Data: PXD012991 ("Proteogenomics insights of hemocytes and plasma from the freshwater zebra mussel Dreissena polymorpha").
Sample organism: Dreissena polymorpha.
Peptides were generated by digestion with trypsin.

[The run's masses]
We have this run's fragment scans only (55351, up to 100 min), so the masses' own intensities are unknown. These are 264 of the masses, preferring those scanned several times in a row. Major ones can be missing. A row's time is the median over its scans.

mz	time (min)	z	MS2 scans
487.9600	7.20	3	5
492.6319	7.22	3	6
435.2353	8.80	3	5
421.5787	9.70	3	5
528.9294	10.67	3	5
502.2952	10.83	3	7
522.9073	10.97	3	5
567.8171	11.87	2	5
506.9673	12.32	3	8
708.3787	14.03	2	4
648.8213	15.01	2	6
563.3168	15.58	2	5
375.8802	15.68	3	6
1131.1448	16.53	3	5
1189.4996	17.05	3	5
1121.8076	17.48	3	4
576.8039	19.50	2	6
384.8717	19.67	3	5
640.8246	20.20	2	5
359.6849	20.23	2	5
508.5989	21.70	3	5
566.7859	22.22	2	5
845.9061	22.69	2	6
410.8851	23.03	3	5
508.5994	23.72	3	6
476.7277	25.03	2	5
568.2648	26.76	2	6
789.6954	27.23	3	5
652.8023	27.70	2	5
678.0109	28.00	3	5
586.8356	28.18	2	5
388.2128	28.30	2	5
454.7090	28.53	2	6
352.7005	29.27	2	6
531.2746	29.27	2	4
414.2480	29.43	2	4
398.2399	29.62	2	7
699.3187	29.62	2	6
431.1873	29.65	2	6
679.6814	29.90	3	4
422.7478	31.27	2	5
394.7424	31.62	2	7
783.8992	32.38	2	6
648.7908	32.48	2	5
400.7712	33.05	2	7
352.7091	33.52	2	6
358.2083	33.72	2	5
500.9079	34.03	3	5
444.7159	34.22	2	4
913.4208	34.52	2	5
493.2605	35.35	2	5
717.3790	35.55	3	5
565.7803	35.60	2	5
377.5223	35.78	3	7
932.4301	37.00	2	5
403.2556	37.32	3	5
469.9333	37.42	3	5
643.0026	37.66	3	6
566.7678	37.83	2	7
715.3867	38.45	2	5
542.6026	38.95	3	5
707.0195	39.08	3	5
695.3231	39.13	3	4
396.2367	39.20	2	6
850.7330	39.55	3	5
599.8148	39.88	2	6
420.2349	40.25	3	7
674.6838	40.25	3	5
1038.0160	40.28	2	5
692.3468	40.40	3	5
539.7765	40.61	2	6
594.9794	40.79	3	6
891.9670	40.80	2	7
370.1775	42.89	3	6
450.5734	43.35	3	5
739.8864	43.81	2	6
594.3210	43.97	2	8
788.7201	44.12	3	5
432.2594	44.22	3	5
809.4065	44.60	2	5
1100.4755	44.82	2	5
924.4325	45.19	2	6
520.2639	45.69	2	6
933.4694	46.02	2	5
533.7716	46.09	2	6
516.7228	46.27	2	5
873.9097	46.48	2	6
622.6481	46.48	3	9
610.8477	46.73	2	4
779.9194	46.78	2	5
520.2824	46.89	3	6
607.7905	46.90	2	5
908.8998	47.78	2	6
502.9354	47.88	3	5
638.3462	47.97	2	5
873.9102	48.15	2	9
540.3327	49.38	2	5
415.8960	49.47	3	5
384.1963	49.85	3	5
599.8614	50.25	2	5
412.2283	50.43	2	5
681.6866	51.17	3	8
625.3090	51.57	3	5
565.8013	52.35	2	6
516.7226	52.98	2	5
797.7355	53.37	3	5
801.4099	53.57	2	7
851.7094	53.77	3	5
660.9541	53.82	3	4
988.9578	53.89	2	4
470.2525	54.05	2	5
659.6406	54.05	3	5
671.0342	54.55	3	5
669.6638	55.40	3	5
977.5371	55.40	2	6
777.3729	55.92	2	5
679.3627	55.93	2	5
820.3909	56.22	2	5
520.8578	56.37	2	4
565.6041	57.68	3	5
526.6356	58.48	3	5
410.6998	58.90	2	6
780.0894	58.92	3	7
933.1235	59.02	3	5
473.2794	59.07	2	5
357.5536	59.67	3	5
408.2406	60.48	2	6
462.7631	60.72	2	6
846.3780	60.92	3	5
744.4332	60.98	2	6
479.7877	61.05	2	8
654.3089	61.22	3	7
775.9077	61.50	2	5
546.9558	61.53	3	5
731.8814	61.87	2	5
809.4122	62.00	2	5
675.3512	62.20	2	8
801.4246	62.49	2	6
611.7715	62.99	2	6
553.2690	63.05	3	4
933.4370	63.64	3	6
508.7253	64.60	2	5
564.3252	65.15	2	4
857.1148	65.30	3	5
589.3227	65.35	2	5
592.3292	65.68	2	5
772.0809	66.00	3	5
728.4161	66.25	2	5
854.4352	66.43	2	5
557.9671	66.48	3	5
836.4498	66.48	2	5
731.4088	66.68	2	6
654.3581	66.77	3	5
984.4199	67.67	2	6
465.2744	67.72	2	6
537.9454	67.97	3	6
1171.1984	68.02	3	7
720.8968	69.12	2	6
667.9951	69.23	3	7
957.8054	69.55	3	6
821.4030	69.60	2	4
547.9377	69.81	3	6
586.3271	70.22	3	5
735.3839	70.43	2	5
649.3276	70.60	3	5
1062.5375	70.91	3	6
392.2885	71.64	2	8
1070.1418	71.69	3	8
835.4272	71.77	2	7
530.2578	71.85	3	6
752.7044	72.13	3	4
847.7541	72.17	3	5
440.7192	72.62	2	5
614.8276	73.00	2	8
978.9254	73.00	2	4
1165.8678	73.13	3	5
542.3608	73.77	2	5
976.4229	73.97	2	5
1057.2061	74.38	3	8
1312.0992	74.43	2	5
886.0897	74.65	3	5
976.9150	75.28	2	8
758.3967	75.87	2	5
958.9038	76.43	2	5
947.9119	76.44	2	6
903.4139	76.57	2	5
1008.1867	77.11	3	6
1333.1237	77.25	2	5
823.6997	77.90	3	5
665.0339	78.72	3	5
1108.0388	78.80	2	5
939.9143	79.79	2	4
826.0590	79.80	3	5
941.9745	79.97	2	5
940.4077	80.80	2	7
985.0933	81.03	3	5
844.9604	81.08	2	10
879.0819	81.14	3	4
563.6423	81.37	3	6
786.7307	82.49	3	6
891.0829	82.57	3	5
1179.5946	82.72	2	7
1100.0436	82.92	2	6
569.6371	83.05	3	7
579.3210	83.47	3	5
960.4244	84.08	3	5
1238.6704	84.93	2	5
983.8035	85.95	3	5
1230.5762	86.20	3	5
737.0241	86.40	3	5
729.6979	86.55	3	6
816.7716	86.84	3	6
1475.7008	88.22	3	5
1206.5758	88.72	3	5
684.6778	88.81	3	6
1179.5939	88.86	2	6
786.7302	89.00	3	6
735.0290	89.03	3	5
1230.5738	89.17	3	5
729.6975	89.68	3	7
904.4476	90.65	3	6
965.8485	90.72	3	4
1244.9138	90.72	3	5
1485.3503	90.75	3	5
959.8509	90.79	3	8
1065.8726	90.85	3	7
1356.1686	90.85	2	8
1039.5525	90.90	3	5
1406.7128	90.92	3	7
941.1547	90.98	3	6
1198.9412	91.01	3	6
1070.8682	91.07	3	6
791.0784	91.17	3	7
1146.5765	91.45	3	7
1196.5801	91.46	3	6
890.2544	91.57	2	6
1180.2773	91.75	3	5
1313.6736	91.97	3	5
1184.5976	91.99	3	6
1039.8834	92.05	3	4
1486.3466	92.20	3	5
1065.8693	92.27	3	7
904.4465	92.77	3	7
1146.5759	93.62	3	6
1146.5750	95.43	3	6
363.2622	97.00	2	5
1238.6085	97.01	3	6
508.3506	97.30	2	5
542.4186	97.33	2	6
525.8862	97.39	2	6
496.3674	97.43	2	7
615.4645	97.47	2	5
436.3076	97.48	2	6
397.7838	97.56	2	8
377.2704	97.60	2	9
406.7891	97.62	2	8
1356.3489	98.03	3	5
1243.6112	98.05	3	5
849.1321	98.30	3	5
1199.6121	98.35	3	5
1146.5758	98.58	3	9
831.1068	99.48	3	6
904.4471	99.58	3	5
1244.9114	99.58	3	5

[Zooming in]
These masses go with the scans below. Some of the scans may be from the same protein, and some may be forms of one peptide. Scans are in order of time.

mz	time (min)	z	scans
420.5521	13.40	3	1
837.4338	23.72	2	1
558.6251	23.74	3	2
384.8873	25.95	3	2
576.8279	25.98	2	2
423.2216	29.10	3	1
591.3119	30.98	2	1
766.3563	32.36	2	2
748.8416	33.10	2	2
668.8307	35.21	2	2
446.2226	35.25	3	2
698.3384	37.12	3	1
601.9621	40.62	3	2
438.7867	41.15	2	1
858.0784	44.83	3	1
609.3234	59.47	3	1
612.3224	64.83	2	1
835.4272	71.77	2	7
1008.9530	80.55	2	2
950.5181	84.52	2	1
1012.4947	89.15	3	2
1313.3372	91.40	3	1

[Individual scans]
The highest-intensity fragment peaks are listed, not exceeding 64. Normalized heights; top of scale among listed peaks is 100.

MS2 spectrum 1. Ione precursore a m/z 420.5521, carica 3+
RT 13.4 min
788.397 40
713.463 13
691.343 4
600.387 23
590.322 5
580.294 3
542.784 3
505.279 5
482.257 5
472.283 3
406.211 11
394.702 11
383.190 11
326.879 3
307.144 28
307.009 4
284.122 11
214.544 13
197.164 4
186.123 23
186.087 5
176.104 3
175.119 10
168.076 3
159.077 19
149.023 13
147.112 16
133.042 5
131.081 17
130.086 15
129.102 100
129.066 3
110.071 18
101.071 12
Interpreted peaks: 101.07 (immonium Q) | 129.10 (y1-H2O) | 130.09 (y1-NH3) | 131.08 (a2) | 133.04 (immonium C(cam)) | 147.11 (y1) | 159.08 (b2) | 284.12 (PGE internal) | 307.14 (y2) | 383.19 (PGEV internal) | 394.70 (y7++) | 406.21 (y3) | 482.26 (PGEVV internal) | 505.28 (y4) | 691.34 (y6) | 788.40 (y7)
Peptide call: TGQGKPGEVVC[Carbamidomethyl]K
Estimated confidence: near certain, 99%
Source protein: UspA domain-containing protein (DPMN_118415, A0A9D4JLN6)

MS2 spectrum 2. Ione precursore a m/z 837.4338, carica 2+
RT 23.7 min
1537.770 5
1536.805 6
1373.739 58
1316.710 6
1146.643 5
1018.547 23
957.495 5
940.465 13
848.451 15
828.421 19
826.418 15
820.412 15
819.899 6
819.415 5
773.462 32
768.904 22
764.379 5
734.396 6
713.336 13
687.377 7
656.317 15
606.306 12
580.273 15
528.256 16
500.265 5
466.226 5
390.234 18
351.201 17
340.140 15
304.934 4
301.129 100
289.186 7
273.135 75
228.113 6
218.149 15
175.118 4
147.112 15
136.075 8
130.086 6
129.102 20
Interpreted peaks: 129.10 (y1-H2O) | 130.09 (y1-NH3) | 136.08 (immonium Y) | 147.11 (y1) | 218.15 (y2) | 273.14 (a2) | 289.19 (y3) | 301.13 (b2) | 340.14 (b3-H2O) | 390.23 (y4) | 500.27 (a5) | 528.26 (b5) | 606.31 (y6) | 656.32 (b6) | 687.38 (y14++) | 713.34 (b7) | 734.40 (y7) | 764.38 (b15++) | 768.90 (y15++) | 826.42 (b8) | 828.42 (precursor-H2O++) | 848.45 (y8) | 940.47 (b9) | 1018.55 (y10) | 1316.71 (y13) | 1373.74 (y14) | 1536.81 (y15)
Peptide call: HYGGLQGLNKSETAAK
Estimated confidence: near certain, 99%
Source protein: Phosphoglycerate mutase (DPMN_164016, A0A9D4ESX3)

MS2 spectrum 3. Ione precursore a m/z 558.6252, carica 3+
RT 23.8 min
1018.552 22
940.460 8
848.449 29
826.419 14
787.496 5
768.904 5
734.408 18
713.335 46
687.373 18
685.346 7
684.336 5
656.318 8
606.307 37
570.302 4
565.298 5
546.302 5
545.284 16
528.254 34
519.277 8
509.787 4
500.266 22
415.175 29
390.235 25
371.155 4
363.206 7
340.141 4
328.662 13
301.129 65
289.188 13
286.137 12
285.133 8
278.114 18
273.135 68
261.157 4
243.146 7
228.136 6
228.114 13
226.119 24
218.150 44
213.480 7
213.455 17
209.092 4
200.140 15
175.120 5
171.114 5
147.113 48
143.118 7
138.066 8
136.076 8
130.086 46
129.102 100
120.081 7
Same neutral mass as scan 2, in a different charge state and at about the same time. Recurring here: scan 2's y3, y4, y6, y7, y8, y10, y14++ and y15++.
Interpreted peaks: 129.10 (y1-H2O) | 130.09 (y1-NH3) | 136.08 (immonium Y) | 143.12 (GL-CO internal) | 147.11 (y1) | 171.11 (GL internal) | 200.14 (y2-H2O) | 218.15 (y2) | 228.14 (LN internal) | 243.15 (NK internal) | 273.14 (a2) | 278.11 (YGG internal) | 289.19 (y3) | 301.13 (b2) | 328.66 (b6++) | 340.14 (b3-H2O) | 390.24 (y4) | 415.18 (b4) | 509.79 (y10++) | 519.28 (y5) | 528.25 (b5) | 565.30 (y11-NH3++) | 606.31 (y6) | 656.32 (b6) | 684.34 (b13-H2O++) | 685.35 (a7) | 687.37 (y14++) | 713.34 (b7) | 734.41 (y7) | 768.90 (y15++) | 826.42 (b8) | 848.45 (y8) | 940.46 (b9) | 1018.55 (y10)
Peptide call: HYGGLQGLNKSETAAK
Estimated confidence: near certain, 99%
Source protein: Phosphoglycerate mutase (DPMN_164016, A0A9D4ESX3)

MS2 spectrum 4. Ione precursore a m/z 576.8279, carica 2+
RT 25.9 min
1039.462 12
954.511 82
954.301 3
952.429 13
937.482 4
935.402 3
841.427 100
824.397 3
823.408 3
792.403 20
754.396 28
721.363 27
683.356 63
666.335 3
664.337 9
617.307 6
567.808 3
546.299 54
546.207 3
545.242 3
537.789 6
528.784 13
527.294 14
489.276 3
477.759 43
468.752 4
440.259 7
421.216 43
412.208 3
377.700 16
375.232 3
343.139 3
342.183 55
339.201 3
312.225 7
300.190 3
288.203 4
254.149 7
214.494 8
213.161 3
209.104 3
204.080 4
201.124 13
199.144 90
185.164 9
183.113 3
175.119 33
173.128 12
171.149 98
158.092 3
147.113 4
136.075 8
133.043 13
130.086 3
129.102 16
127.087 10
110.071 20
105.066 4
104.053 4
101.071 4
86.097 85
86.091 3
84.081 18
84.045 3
Interpreted peaks: 86.10 (immonium L/I) | 110.07 (immonium H) | 158.09 (y1-NH3) | 171.15 (a2) | 173.13 (IS-CO internal) | 175.12 (y1) | 183.11 (IS-H2O internal) | 185.16 (VI-CO internal) | 199.14 (b2) | 201.12 (IS internal) | 209.10 (AH internal) | 213.16 (VI internal) | 288.20 (y2) | 300.19 (VIS internal) | 312.23 (b3) | 342.18 (y6++) | 375.23 (y3) | 377.70 (y7++) | 412.21 (y8-H2O++) | 421.22 (y8++) | 468.75 (y9-H2O++) | 477.76 (y9++) | 489.28 (y4) | 527.29 (y10++) | 546.30 (y5) | 666.34 (y6-NH3) | 683.36 (y6) | 754.40 (y7) | 823.41 (y8-H2O) | 824.40 (y8-NH3) | 841.43 (y8) | 937.48 (y9-NH3) | 954.51 (y9)
Peptide call: VVISAHGNSLR
Estimated confidence: near certain, 99%
Source protein: Phosphoglycerate mutase (DPMN_164016, A0A9D4ESX3)

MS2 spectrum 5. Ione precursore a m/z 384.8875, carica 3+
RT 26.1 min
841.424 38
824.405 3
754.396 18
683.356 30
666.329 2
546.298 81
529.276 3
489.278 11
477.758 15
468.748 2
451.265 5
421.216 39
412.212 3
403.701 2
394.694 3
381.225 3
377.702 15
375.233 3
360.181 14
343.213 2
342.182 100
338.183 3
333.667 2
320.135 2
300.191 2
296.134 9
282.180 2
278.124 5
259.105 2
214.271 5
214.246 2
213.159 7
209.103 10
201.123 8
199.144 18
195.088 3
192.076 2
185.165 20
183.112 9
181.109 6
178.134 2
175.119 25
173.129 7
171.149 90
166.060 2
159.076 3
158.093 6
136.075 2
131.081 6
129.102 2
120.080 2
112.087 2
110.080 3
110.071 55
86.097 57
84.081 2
The same neutral mass as scan 4, at another charge and at about the same time. Shared peaks include that scan's y5, y6, y6++, y7, y7++, y8, y8++ and y9++.
Interpreted peaks: 86.10 (immonium L/I) | 110.07 (immonium H) | 112.09 (immonium R-NH3) | 131.08 (SA-CO internal) | 158.09 (y1-NH3) | 159.08 (SA internal) | 171.15 (a2) | 173.13 (IS-CO internal) | 175.12 (y1) | 181.11 (AH-CO internal) | 183.11 (IS-H2O internal) | 185.17 (VI-CO internal) | 195.09 (HG internal) | 199.14 (b2) | 201.12 (IS internal) | 209.10 (AH internal) | 213.16 (VI internal) | 259.11 (GNS internal) | 278.12 (SAH-H2O internal) | 282.18 (VIS-H2O internal) | 296.13 (SAH internal) | 300.19 (VIS internal) | 333.67 (y6-NH3++) | 342.18 (y6++) | 375.23 (y3) | 377.70 (y7++) | 412.21 (y8-H2O++) | 421.22 (y8++) | 477.76 (y9++) | 489.28 (y4) | 529.28 (y5-NH3) | 546.30 (y5) | 666.33 (y6-NH3) | 683.36 (y6) | 754.40 (y7) | 824.41 (y8-NH3) | 841.42 (y8)
Peptide call: VVISAHGNSLR
Estimated confidence: near certain, 99%
Source protein: Phosphoglycerate mutase (DPMN_164016, A0A9D4ESX3)

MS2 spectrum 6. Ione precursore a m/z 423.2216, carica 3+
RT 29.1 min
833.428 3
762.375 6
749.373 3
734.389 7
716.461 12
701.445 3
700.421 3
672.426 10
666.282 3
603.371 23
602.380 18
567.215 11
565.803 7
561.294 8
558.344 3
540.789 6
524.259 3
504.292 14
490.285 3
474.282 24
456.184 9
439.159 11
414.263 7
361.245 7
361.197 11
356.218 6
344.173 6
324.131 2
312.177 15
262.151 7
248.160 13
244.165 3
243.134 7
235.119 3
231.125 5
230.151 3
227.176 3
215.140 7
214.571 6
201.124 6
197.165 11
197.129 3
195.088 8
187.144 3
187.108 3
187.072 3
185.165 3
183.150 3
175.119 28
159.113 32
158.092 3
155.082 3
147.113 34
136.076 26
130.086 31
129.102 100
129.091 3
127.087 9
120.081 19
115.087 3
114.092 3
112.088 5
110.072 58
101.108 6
Interpreted peaks: 101.11 (immonium K) | 110.07 (immonium H) | 112.09 (immonium R-NH3) | 158.09 (y1-NH3) | 175.12 (y1) | 195.09 (b2) | 324.13 (b3) | 344.17 (y2-NH3) | 361.20 (y2) | 439.16 (b4) | 474.28 (y3) | 565.80 (y9++) | 567.22 (b5) | 602.38 (y4) | 666.28 (b6) | 701.45 (y5)
Peptide call: HGEDQVKIWR
Estimated confidence: near certain, 99%
Source protein: Phosphoglycerate mutase (DPMN_164016, A0A9D4ESX3)

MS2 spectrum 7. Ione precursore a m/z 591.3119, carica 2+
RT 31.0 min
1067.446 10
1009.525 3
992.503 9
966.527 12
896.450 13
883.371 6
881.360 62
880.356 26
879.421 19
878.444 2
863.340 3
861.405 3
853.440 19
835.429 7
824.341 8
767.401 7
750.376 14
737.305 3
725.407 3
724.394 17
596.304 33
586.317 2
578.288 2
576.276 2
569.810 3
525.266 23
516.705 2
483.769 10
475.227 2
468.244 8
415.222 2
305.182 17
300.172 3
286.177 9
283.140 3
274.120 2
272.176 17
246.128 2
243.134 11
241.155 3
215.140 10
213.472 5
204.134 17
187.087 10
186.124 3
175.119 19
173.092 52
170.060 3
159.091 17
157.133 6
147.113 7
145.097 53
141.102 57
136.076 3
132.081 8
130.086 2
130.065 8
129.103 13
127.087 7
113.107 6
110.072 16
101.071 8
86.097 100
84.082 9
Interpreted peaks: 84.08 (immonium K-NH3) | 86.10 (immonium L/I) | 129.10 (y1-H2O) | 130.09 (y1-NH3) | 145.10 (a2) | 147.11 (y1) | 173.09 (b2) | 186.12 (y2-H2O) | 204.13 (y2) | 286.18 (b3) | 878.44 (y8-H2O) | 879.42 (y8-NH3) | 896.45 (y8) | 992.50 (y9-NH3) | 1009.53 (y9)
Peptide call: ATLKSNDTFGK
Estimated confidence: toss-up, 40%
Close rivals: other (toss-up, 60%)
Source protein: Ras-GEF domain-containing protein (DPMN_001182, A0A9D4RQM8), if the peptide is right

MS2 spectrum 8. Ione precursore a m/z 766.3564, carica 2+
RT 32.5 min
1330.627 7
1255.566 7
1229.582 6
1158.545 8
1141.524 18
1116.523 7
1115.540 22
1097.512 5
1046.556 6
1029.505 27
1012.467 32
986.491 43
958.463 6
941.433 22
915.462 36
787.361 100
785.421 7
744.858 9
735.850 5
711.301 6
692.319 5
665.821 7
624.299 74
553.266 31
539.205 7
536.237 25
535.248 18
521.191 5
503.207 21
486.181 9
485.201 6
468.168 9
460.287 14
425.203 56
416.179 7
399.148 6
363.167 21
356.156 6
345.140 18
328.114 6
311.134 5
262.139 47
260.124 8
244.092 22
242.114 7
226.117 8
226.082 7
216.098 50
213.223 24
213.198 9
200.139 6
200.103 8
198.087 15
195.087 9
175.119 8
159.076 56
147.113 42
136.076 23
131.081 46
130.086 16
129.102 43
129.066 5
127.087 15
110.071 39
Interpreted peaks: 129.10 (y1-H2O) | 130.09 (y1-NH3) | 131.08 (a2) | 136.08 (immonium Y) | 147.11 (y1) | 159.08 (b2) | 198.09 (TN-H2O internal) | 200.10 (AQ internal) | 216.10 (TN internal) | 226.08 (NE-H2O internal) | 242.11 (b3-H2O) | 244.09 (NE internal) | 260.12 (b3) | 262.14 (y2) | 345.14 (TNE internal) | 356.16 (b4-H2O) | 363.17 (YAQ internal) | 416.18 (ATNE internal) | 425.20 (y3) | 485.20 (b5-H2O) | 486.18 (b5-NH3) | 503.21 (b5) | 535.25 (y4-H2O) | 536.24 (y4-NH3) | 553.27 (y4) | 624.30 (y5) | 787.36 (y6) | 941.43 (y7-NH3) | 958.46 (y7) | 1012.47 (y8-NH3) | 1029.51 (y8) | 1141.52 (y9-NH3) | 1158.55 (y9) | 1255.57 (y10-NH3)
Peptide call: SATNEAK[Carbamyl]YAQYDK
Estimated confidence: very likely, 90%
Source protein: Phosphoglycerate mutase (DPMN_164016, A0A9D4ESX3)

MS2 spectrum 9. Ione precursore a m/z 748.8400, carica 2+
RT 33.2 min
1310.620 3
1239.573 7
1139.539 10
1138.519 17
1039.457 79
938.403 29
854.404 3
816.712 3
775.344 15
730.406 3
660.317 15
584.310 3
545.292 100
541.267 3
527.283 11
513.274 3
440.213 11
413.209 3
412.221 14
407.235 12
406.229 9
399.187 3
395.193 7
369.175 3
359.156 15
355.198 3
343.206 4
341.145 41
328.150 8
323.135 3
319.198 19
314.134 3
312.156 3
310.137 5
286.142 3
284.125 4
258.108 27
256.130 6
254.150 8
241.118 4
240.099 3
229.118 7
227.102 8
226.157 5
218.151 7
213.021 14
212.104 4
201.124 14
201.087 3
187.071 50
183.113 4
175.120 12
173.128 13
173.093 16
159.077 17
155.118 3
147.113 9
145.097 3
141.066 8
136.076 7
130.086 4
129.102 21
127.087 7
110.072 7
Interpreted peaks: 129.10 (y1-H2O) | 130.09 (y1-NH3) | 136.08 (immonium Y) | 145.10 (AT-CO internal) | 147.11 (y1) | 159.08 (a2) | 173.09 (AT internal) | 187.07 (b2) | 201.09 (EA internal) | 201.12 (y2-NH3) | 218.15 (y2) | 227.10 (PE internal) | 240.10 (b3-H2O) | 258.11 (b3) | 310.14 (PET-H2O internal) | 319.20 (y3) | 328.15 (PET internal) | 341.15 (b4-H2O) | 359.16 (b4) | 399.19 (PETA internal) | 440.21 (b5-H2O) | 527.28 (y5-H2O) | 541.27 (b6-H2O) | 545.29 (y5) | 660.32 (y6) | 775.34 (y7) | 938.40 (y8) | 1039.46 (y9) | 1138.52 (y10) | 1239.57 (y11) | 1310.62 (y12)
Peptide call: GEATVTYDDPETAK
Estimated confidence: near certain, 99%
Source protein: RNA-binding protein cabeza-like (DPMN_001584, A0A9D4RT09)

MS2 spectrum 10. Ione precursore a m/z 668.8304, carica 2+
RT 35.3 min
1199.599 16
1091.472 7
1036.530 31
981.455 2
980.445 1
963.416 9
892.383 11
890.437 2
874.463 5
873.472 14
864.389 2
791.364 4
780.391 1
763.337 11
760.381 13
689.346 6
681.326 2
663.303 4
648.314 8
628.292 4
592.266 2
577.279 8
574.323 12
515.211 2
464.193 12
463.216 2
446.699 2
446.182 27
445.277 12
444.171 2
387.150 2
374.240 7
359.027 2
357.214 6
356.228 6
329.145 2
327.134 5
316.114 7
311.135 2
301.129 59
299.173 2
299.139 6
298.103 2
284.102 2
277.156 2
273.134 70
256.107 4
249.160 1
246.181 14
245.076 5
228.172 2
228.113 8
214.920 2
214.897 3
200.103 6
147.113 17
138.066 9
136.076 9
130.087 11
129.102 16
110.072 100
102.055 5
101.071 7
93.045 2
Interpreted peaks: 101.07 (immonium Q) | 102.06 (immonium E) | 110.07 (immonium H) | 129.10 (y1-H2O) | 130.09 (y1-NH3) | 136.08 (immonium Y) | 147.11 (y1) | 200.10 (AQ internal) | 228.17 (y2-H2O) | 245.08 (DE internal) | 246.18 (y2) | 249.16 (YL-CO internal) | 273.13 (a2) | 277.16 (YL internal) | 298.10 (ADE-H2O internal) | 299.14 (YY-CO internal) | 299.17 (AQV internal) | 301.13 (b2) | 311.14 (EAQ-H2O internal) | 316.11 (ADE internal) | 327.13 (YY internal) | 329.15 (EAQ internal) | 356.23 (y3-H2O) | 357.21 (y3-NH3) | 374.24 (y3) | 387.15 (ADEA internal) | 444.17 (DEAQ internal) | 445.28 (y4) | 446.18 (b3-H2O) | 446.70 (b7++) | 463.22 (YLAD internal) | 464.19 (b3) | 574.32 (y5) | 577.28 (b4) | 648.31 (b5) | 689.35 (y6) | 760.38 (y7) | 763.34 (b6) | 864.39 (a7) | 873.47 (y8) | 892.38 (b7) | 963.42 (b8) | 1036.53 (y9) | 1091.47 (b9) | 1199.60 (y10)
Peptide call: HYYLADEAQVK
Estimated confidence: near certain, 99%
Source protein: Phosphoglycerate mutase (DPMN_164016, A0A9D4ESX3)

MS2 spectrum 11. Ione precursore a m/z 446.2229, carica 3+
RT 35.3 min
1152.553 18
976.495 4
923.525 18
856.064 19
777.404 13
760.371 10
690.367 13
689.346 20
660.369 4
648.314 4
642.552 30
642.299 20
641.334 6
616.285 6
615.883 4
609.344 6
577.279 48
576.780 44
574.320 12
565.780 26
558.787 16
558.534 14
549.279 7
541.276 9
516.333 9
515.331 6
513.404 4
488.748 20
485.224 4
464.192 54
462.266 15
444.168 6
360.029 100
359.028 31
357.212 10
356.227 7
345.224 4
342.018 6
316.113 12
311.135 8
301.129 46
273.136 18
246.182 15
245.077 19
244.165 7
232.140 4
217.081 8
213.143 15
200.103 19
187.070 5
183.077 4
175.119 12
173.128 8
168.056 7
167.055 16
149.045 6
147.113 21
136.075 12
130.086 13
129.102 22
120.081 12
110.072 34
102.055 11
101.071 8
The same neutral mass as scan 10, at another charge and at about the same time. Recurring here: scan 10's b2, b3, b4, b5, y1, y2, y5 and y6.
Interpreted peaks: 101.07 (immonium Q) | 102.06 (immonium E) | 110.07 (immonium H) | 129.10 (y1-H2O) | 130.09 (y1-NH3) | 136.08 (immonium Y) | 147.11 (y1) | 246.18 (y2) | 273.14 (a2) | 301.13 (b2) | 316.11 (ADE internal) | 356.23 (y3-H2O) | 357.21 (y3-NH3) | 464.19 (b3) | 549.28 (a4) | 574.32 (y5) | 577.28 (b4) | 648.31 (b5) | 689.35 (y6)
Peptide call: HYYLADEAQVK
Estimated confidence: near certain, 99%
Source protein: Phosphoglycerate mutase (DPMN_164016, A0A9D4ESX3)

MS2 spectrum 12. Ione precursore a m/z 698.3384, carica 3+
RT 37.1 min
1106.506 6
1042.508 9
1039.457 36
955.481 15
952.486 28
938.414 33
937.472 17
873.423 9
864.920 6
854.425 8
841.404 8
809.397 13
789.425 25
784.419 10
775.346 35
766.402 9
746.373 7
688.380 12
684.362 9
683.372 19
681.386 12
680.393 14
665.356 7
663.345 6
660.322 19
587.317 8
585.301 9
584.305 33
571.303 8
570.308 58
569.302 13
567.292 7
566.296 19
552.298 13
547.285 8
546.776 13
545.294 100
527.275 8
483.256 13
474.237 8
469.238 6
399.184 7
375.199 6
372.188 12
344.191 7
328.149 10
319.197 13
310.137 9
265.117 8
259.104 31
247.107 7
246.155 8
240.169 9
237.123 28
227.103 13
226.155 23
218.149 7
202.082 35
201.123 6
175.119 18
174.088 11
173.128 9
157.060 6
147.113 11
Against scan 9, this peptide measures about 596.33 Da heavier. Shared peaks include that scan's y1, y2, y3, y5, y6, y7, y8 and y9. Shifted by that mass: that scan's b3 to 854.43 (b9 here), b4 to 955.48 (b10 here).
Interpreted peaks: 147.11 (y1) | 174.09 (a2) | 201.12 (y2-NH3) | 202.08 (b2) | 218.15 (y2) | 226.16 (PK internal) | 227.10 (PE internal) | 237.12 (TY-CO internal) | 247.11 (TY-H2O internal) | 259.10 (b3) | 265.12 (TY internal) | 310.14 (PET-H2O internal) | 319.20 (y3) | 328.15 (PET internal) | 344.19 (a4) | 372.19 (b4) | 399.18 (PETA internal) | 469.24 (b5) | 483.26 (PKGEA internal) | 527.28 (y5-H2O) | 545.29 (y5) | 569.30 (b12-H2O++) | 584.31 (PKGEAT internal) | 660.32 (y6) | 775.35 (y7) | 854.43 (b9) | 937.47 (b10-H2O) | 938.41 (y8) | 955.48 (b10) | 1039.46 (y9)
Peptide call: NSGLPKGEATVTYDDPETAK
Estimated confidence: near certain, 99%
Source protein: RNA-binding protein cabeza-like (DPMN_001584, A0A9D4RT09)

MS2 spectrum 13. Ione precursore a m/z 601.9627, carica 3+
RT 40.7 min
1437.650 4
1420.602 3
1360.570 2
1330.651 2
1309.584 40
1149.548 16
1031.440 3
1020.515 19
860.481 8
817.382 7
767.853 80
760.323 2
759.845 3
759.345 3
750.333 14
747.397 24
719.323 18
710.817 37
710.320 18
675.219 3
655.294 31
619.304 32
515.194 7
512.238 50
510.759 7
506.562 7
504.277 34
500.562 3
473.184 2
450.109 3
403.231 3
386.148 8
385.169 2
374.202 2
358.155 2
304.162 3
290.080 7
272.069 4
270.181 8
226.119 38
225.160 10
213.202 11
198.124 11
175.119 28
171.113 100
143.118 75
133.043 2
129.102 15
Interpreted peaks: 133.04 (immonium C(cam)) | 143.12 (a2) | 171.11 (b2) | 175.12 (y1) | 198.12 (PQ-CO internal) | 226.12 (PQ internal) | 270.18 (b3) | 272.07 (C[Carbamidomethyl]E-H2O internal) | 290.08 (C[Carbamidomethyl]E internal) | 304.16 (y2) | 374.20 (y6++) | 386.15 (PQC[Carbamidomethyl] internal) | 403.23 (y3) | 450.11 (C[Carbamidomethyl]EC[Carbamidomethyl] internal) | 504.28 (y4) | 510.76 (y8++) | 512.24 (y12+++) | 515.19 (PQC[Carbamidomethyl]E internal) | 619.30 (y5) | 655.29 (y10++) | 675.22 (PQC[Carbamidomethyl]EC[Carbamidomethyl] internal) | 710.32 (y11-H2O++) | 710.82 (y11-NH3++) | 719.32 (y11++) | 747.40 (y6) | 759.35 (y12-NH3++) | 759.85 (y12-NH3++ 13C) | 767.85 (y12++) | 817.38 (y13++) | 860.48 (y7) | 1020.52 (y8) | 1149.55 (y9) | 1309.58 (y10) | 1420.60 (y11-NH3) | 1437.65 (y11)
Peptide call: AVVPQC[Carbamidomethyl]EC[Carbamidomethyl]LKDTVER
Estimated confidence: near certain, 99%
Source protein: Phosphoglycerate mutase (DPMN_164016, A0A9D4ESX3)

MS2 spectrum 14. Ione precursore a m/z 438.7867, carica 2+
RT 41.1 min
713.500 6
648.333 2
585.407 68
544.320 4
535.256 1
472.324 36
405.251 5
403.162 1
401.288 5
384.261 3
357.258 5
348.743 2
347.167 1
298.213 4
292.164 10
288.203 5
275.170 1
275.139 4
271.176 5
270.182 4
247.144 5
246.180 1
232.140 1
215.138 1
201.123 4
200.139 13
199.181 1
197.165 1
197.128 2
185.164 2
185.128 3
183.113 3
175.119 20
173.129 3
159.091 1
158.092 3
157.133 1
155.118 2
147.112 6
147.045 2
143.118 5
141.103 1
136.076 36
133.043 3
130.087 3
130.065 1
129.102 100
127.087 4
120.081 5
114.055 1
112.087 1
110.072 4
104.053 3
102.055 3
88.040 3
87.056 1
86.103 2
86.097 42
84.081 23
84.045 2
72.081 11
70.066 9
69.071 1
Interpreted peaks: 84.08 (immonium K-NH3) | 86.10 (immonium L/I) | 112.09 (immonium R-NH3) | 136.08 (immonium Y) | 157.13 (IA-CO internal) | 158.09 (y1-NH3) | 175.12 (y1) | 185.13 (IA internal) | 271.18 (y2-NH3) | 275.14 (b2-NH3) | 288.20 (y2) | 292.16 (b2) | 298.21 (IAL internal) | 348.74 (y6-NH3++) | 357.26 (y6++) | 384.26 (y3-NH3) | 401.29 (y3) | 405.25 (b3) | 472.32 (y4) | 585.41 (y5) | 713.50 (y6)
Peptide call: YKIALIR
Estimated confidence: very likely, 95%
Source protein: Phosphoglycerate mutase (DPMN_164016, A0A9D4ESX3)

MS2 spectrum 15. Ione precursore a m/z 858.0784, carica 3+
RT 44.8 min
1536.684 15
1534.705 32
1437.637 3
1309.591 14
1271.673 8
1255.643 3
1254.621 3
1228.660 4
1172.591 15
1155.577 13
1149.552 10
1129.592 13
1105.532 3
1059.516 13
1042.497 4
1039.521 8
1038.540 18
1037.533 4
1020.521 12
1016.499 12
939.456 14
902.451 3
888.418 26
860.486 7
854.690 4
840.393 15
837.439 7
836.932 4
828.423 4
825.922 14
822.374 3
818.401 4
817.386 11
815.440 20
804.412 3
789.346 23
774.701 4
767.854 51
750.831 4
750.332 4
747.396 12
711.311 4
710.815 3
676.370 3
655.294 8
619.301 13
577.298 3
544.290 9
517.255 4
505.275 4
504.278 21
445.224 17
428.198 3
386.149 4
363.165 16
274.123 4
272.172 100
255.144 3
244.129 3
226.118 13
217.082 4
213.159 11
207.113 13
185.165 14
Relative to scan 13, this peptide measures about 768.35 Da heavier. Recurring here: scan 13's y7, y8, y9, y10, y10++, y11, y12++ and y13++. Shifted by that mass: scan 13's b2 to 939.46 (b8 here), b3 to 1038.54 (b9 here).
Interpreted peaks: 207.11 (a2) | 244.13 (y4-NH3++) | 363.17 (b3) | 386.15 (PQC[Carbamidomethyl] internal) | 504.28 (y4) | 619.30 (y5) | 655.29 (y10++) | 710.82 (y11-NH3++) | 711.31 (y11-NH3++ 13C) | 747.40 (y6) | 767.85 (y12++) | 817.39 (y13++) | 822.37 (b7-H2O) | 840.39 (b7) | 860.49 (y7) | 902.45 (y15++) | 939.46 (b8) | 1020.52 (y8) | 1038.54 (b9) | 1105.53 (y18++) | 1149.55 (y9) | 1309.59 (y10) | 1437.64 (y11) | 1534.71 (y12)
Peptide call: YAQYDKAVVPQC[Carbamidomethyl]EC[Carbamidomethyl]LKDTVER
Estimated confidence: near certain, 99%
Source protein: Phosphoglycerate mutase (DPMN_164016, A0A9D4ESX3)

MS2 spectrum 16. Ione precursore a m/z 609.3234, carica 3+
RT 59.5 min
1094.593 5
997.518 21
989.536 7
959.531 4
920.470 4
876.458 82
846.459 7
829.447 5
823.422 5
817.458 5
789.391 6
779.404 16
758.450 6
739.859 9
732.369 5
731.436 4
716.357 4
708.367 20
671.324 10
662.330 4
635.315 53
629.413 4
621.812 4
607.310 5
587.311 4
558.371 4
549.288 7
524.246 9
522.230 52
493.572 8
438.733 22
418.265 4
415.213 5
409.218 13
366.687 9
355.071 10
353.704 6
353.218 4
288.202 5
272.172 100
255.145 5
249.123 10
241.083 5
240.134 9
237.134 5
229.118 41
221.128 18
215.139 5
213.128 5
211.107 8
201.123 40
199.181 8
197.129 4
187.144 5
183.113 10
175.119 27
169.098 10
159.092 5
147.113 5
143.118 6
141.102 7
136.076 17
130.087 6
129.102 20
Interpreted peaks: 136.08 (immonium Y) | 175.12 (y1) | 255.15 (y2-NH3) | 272.17 (y2) | 366.69 (b6++) | 415.21 (b7++) | 522.23 (b4) | 587.31 (y5) | 635.32 (b5) | 716.36 (y6) | 732.37 (b6) | 829.45 (y7) | 997.52 (b9) | 1094.59 (y10)
Peptide call: RSYDIPPPALELSDPR
Estimated confidence: very likely, 90%
Source protein: Phosphoglycerate mutase (DPMN_164016, A0A9D4ESX3)

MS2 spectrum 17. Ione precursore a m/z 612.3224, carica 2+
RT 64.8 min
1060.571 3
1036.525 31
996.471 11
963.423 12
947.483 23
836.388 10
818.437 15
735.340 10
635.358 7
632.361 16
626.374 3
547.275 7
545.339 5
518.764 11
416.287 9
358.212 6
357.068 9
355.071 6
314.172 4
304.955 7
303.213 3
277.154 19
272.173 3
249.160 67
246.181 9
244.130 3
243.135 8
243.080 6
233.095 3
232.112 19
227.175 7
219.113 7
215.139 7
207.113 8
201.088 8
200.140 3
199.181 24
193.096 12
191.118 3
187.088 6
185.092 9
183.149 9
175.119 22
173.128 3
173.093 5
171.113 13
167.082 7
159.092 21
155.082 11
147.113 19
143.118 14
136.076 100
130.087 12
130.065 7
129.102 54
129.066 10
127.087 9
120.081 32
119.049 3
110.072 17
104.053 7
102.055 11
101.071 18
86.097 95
Interpreted peaks: 86.10 (immonium L/I) | 102.06 (immonium E) | 129.10 (y1-H2O) | 130.09 (y1-NH3) | 136.08 (immonium Y) | 143.12 (GI-CO internal) | 147.11 (y1) | 159.09 (immonium W) | 171.11 (GI internal) | 215.14 (LE-CO internal) | 243.14 (LE internal) | 246.18 (y2) | 249.16 (a2) | 277.15 (b2) | 416.29 (y4) | 632.36 (y6) | 818.44 (y7) | 947.48 (y8) | 1060.57 (y9)
Peptide call: YLEWSEGIVK
Estimated confidence: very likely, 90%
Source protein: GDP-fucose protein O-fucosyltransferase 1 (DPMN_165143, A0A9D4IW36)

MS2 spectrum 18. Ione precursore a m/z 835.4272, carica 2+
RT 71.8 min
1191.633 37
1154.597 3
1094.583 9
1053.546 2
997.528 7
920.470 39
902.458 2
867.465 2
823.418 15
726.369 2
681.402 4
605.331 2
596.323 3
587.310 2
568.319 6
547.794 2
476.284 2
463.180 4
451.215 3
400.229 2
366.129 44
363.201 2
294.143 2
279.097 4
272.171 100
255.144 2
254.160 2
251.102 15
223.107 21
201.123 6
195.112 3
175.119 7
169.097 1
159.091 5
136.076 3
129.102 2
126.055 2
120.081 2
Relative to scan 16, this peptide measures about 156.11 Da lighter. Recurring here: that scan's y1, y2, y5 and y10. Shifted by that mass: scan 16's b4 to 366.13 (b3 here).
Interpreted peaks: 136.08 (immonium Y) | 169.10 (PA internal) | 175.12 (y1) | 195.11 (PP internal) | 201.12 (LS internal) | 223.11 (a2) | 251.10 (b2) | 254.16 (y2-H2O) | 255.14 (y2-NH3) | 272.17 (y2) | 279.10 (YD internal) | 363.20 (PPPA internal) | 366.13 (b3) | 476.28 (PPPAL internal) | 547.79 (y10++) | 587.31 (y5) | 596.32 (y11++) | 605.33 (PPPALE internal) | 997.53 (y9) | 1094.58 (y10) | 1191.63 (y11)
Peptide call: SYDIPPPALELSDPR
Estimated confidence: near certain, 99%
Source protein: Phosphoglycerate mutase (DPMN_164016, A0A9D4ESX3)

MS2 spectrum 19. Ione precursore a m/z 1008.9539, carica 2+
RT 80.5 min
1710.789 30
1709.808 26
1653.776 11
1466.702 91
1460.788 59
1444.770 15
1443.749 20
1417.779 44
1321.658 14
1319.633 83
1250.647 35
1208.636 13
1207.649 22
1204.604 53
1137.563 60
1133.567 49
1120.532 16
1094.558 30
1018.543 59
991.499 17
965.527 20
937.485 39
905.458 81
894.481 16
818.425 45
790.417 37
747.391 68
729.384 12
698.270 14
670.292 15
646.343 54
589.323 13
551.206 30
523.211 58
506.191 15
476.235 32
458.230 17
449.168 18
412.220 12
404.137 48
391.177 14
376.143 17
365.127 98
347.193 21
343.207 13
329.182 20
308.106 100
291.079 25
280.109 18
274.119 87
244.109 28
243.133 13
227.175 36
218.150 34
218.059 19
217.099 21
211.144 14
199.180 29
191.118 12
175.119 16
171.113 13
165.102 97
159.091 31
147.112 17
Interpreted peaks: 147.11 (y1) | 159.09 (immonium W) | 171.11 (GL internal) | 218.06 (C[Carbamidomethyl]G internal) | 218.15 (y2) | 243.13 (LE internal) | 244.11 (GW internal) | 280.11 (a2) | 308.11 (b2) | 329.18 (y3-H2O) | 347.19 (y3) | 365.13 (b3) | 391.18 (GWF internal) | 404.14 (C[Carbamidomethyl]GW internal) | 449.17 (FDAD internal) | 476.24 (y4) | 523.21 (a4) | 551.21 (b4) | 589.32 (y5) | 646.34 (y6) | 698.27 (b5) | 729.38 (y7-H2O) | 747.39 (y7) | 818.43 (y8) | 905.46 (y9) | 1018.54 (y10) | 1133.57 (y11) | 1204.60 (y12) | 1319.63 (y13) | 1466.70 (y14) | 1709.81 (y16)
Peptide call: FC[Carbamidomethyl]GWFDADLSATGLEEAK
Estimated confidence: near certain, 99%
Source protein: Phosphoglycerate mutase (DPMN_164016, A0A9D4ESX3)

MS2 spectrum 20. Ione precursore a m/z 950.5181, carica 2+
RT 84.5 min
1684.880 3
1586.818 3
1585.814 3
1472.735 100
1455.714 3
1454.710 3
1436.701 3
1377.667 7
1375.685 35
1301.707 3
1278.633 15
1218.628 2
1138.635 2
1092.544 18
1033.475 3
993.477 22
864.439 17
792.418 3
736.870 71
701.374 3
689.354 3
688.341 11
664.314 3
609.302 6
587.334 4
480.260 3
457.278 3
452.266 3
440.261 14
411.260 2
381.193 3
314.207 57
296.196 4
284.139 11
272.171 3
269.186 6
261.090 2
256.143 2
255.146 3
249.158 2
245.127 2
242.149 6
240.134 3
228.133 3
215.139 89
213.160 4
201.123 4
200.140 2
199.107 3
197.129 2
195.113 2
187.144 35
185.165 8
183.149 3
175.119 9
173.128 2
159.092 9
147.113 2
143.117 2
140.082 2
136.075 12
Interpreted peaks: 136.08 (immonium Y) | 159.09 (immonium W) | 175.12 (y1) | 185.17 (LV-CO internal) | 187.14 (a2) | 195.11 (PP internal) | 197.13 (b2-H2O) | 213.16 (LV internal) | 215.14 (b2) | 245.13 (FP internal) | 255.15 (y2-NH3) | 256.14 (PW-CO internal) | 272.17 (y2) | 284.14 (PW internal) | 296.20 (b3-H2O) | 314.21 (b3) | 381.19 (PPW internal) | 440.26 (y4) | 480.26 (PPWV internal) | 587.33 (y5) | 609.30 (PPWVE internal) | 688.34 (y11++) | 701.37 (y6) | 736.87 (y12++) | 864.44 (y7) | 993.48 (y8) | 1092.54 (y9) | 1278.63 (y10) | 1375.69 (y11) | 1454.71 (y12-H2O) | 1455.71 (y12-NH3) | 1472.74 (y12) | 1585.81 (y13) | 1586.82 (y13 13C) | 1684.88 (y14)
Peptide call: TLVLPPWVEYNFPAPR picked at isotope +1
Estimated confidence: near certain, 99%
Source protein: GDP-fucose protein O-fucosyltransferase 1 (DPMN_165143, A0A9D4IW36)

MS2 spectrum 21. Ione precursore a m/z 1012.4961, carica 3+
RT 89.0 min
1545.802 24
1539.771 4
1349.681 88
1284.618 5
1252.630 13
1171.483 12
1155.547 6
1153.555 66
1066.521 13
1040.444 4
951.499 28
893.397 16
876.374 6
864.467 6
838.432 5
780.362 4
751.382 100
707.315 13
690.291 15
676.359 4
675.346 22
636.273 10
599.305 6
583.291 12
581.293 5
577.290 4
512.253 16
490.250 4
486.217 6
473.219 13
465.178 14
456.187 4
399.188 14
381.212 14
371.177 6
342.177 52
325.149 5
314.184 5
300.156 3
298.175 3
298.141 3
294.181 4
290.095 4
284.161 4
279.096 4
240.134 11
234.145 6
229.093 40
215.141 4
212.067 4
Interpreted peaks: no assignments
Peptide call: no peptide assigned

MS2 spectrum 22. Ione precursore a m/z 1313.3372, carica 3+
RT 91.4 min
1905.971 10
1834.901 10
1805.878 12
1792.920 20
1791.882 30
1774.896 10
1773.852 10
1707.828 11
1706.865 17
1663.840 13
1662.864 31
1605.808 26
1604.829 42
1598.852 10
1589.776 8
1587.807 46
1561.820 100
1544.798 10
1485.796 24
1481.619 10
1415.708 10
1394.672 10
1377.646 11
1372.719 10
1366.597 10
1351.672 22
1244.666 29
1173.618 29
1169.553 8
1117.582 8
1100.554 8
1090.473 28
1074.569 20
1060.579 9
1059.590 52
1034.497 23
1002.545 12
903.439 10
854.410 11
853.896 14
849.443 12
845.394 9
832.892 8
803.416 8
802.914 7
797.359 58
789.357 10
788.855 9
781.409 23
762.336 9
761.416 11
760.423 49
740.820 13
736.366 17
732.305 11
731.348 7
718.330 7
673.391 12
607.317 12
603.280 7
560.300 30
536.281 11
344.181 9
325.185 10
Interpreted peaks: no assignments
Peptide call: none found

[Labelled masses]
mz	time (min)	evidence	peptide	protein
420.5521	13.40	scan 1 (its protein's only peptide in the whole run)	TGQGKPGEVVC[Carbamidomethyl]K	UspA domain-containing protein (A0A9D4JLN6) (rests on one peptide)
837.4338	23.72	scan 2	HYGGLQGLNKSETAAK	Phosphoglycerate mutase (A0A9D4ESX3)
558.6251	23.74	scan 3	HYGGLQGLNKSETAAK	Phosphoglycerate mutase (A0A9D4ESX3)
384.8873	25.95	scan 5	VVISAHGNSLR	Phosphoglycerate mutase (A0A9D4ESX3)
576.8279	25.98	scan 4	VVISAHGNSLR	Phosphoglycerate mutase (A0A9D4ESX3)
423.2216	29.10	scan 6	HGEDQVKIWR	Phosphoglycerate mutase (A0A9D4ESX3)
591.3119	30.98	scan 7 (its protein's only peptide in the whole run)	ATLKSNDTFGK (only a guess)	Ras-GEF domain-containing protein (A0A9D4RQM8), if the peptide is right (rests on one peptide)
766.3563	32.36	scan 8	SATNEAK[Carbamyl]YAQYDK	Phosphoglycerate mutase (A0A9D4ESX3)
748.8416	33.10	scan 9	GEATVTYDDPETAK	RNA-binding protein cabeza-like (A0A9D4RT09)
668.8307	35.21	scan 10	HYYLADEAQVK	Phosphoglycerate mutase (A0A9D4ESX3)
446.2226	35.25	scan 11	HYYLADEAQVK	Phosphoglycerate mutase (A0A9D4ESX3)
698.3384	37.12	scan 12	NSGLPKGEATVTYDDPETAK	RNA-binding protein cabeza-like (A0A9D4RT09)
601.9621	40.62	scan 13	AVVPQC[Carbamidomethyl]EC[Carbamidomethyl]LKDTVER	Phosphoglycerate mutase (A0A9D4ESX3)
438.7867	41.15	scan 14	YKIALIR	Phosphoglycerate mutase (A0A9D4ESX3)
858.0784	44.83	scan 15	YAQYDKAVVPQC[Carbamidomethyl]EC[Carbamidomethyl]LKDTVER	Phosphoglycerate mutase (A0A9D4ESX3)
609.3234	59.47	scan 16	RSYDIPPPALELSDPR	Phosphoglycerate mutase (A0A9D4ESX3)
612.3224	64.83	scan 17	YLEWSEGIVK	GDP-fucose protein O-fucosyltransferase 1 (A0A9D4IW36)
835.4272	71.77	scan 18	SYDIPPPALELSDPR	Phosphoglycerate mutase (A0A9D4ESX3)
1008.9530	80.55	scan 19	FC[Carbamidomethyl]GWFDADLSATGLEEAK	Phosphoglycerate mutase (A0A9D4ESX3)
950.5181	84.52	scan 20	TLVLPPWVEYNFPAPR picked at isotope +1	GDP-fucose protein O-fucosyltransferase 1 (A0A9D4IW36)
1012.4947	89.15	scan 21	unknown	-
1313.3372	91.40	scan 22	unknown	-

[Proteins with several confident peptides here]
- Scans 2, 3, 4, 5, 6, 8, 10, 11, 13, 14, 15, 16, 18 and 19: 11 peptides of Phosphoglycerate mutase (DPMN_164016, A0A9D4ESX3). These scans cover residues 5-11, 23-40, 92-161, 180-190 and 228-238 of its 251 residues.
- Scans 9 and 12: 2 peptides of RNA-binding protein cabeza-like (DPMN_001584, A0A9D4RT09). These scans cover residues 303-322 of its 493 residues.
- Scans 17 and 20: 2 peptides of GDP-fucose protein O-fucosyltransferase 1 (DPMN_165143, A0A9D4IW36). These scans cover residues 55-70 and 202-211 of its 965 residues.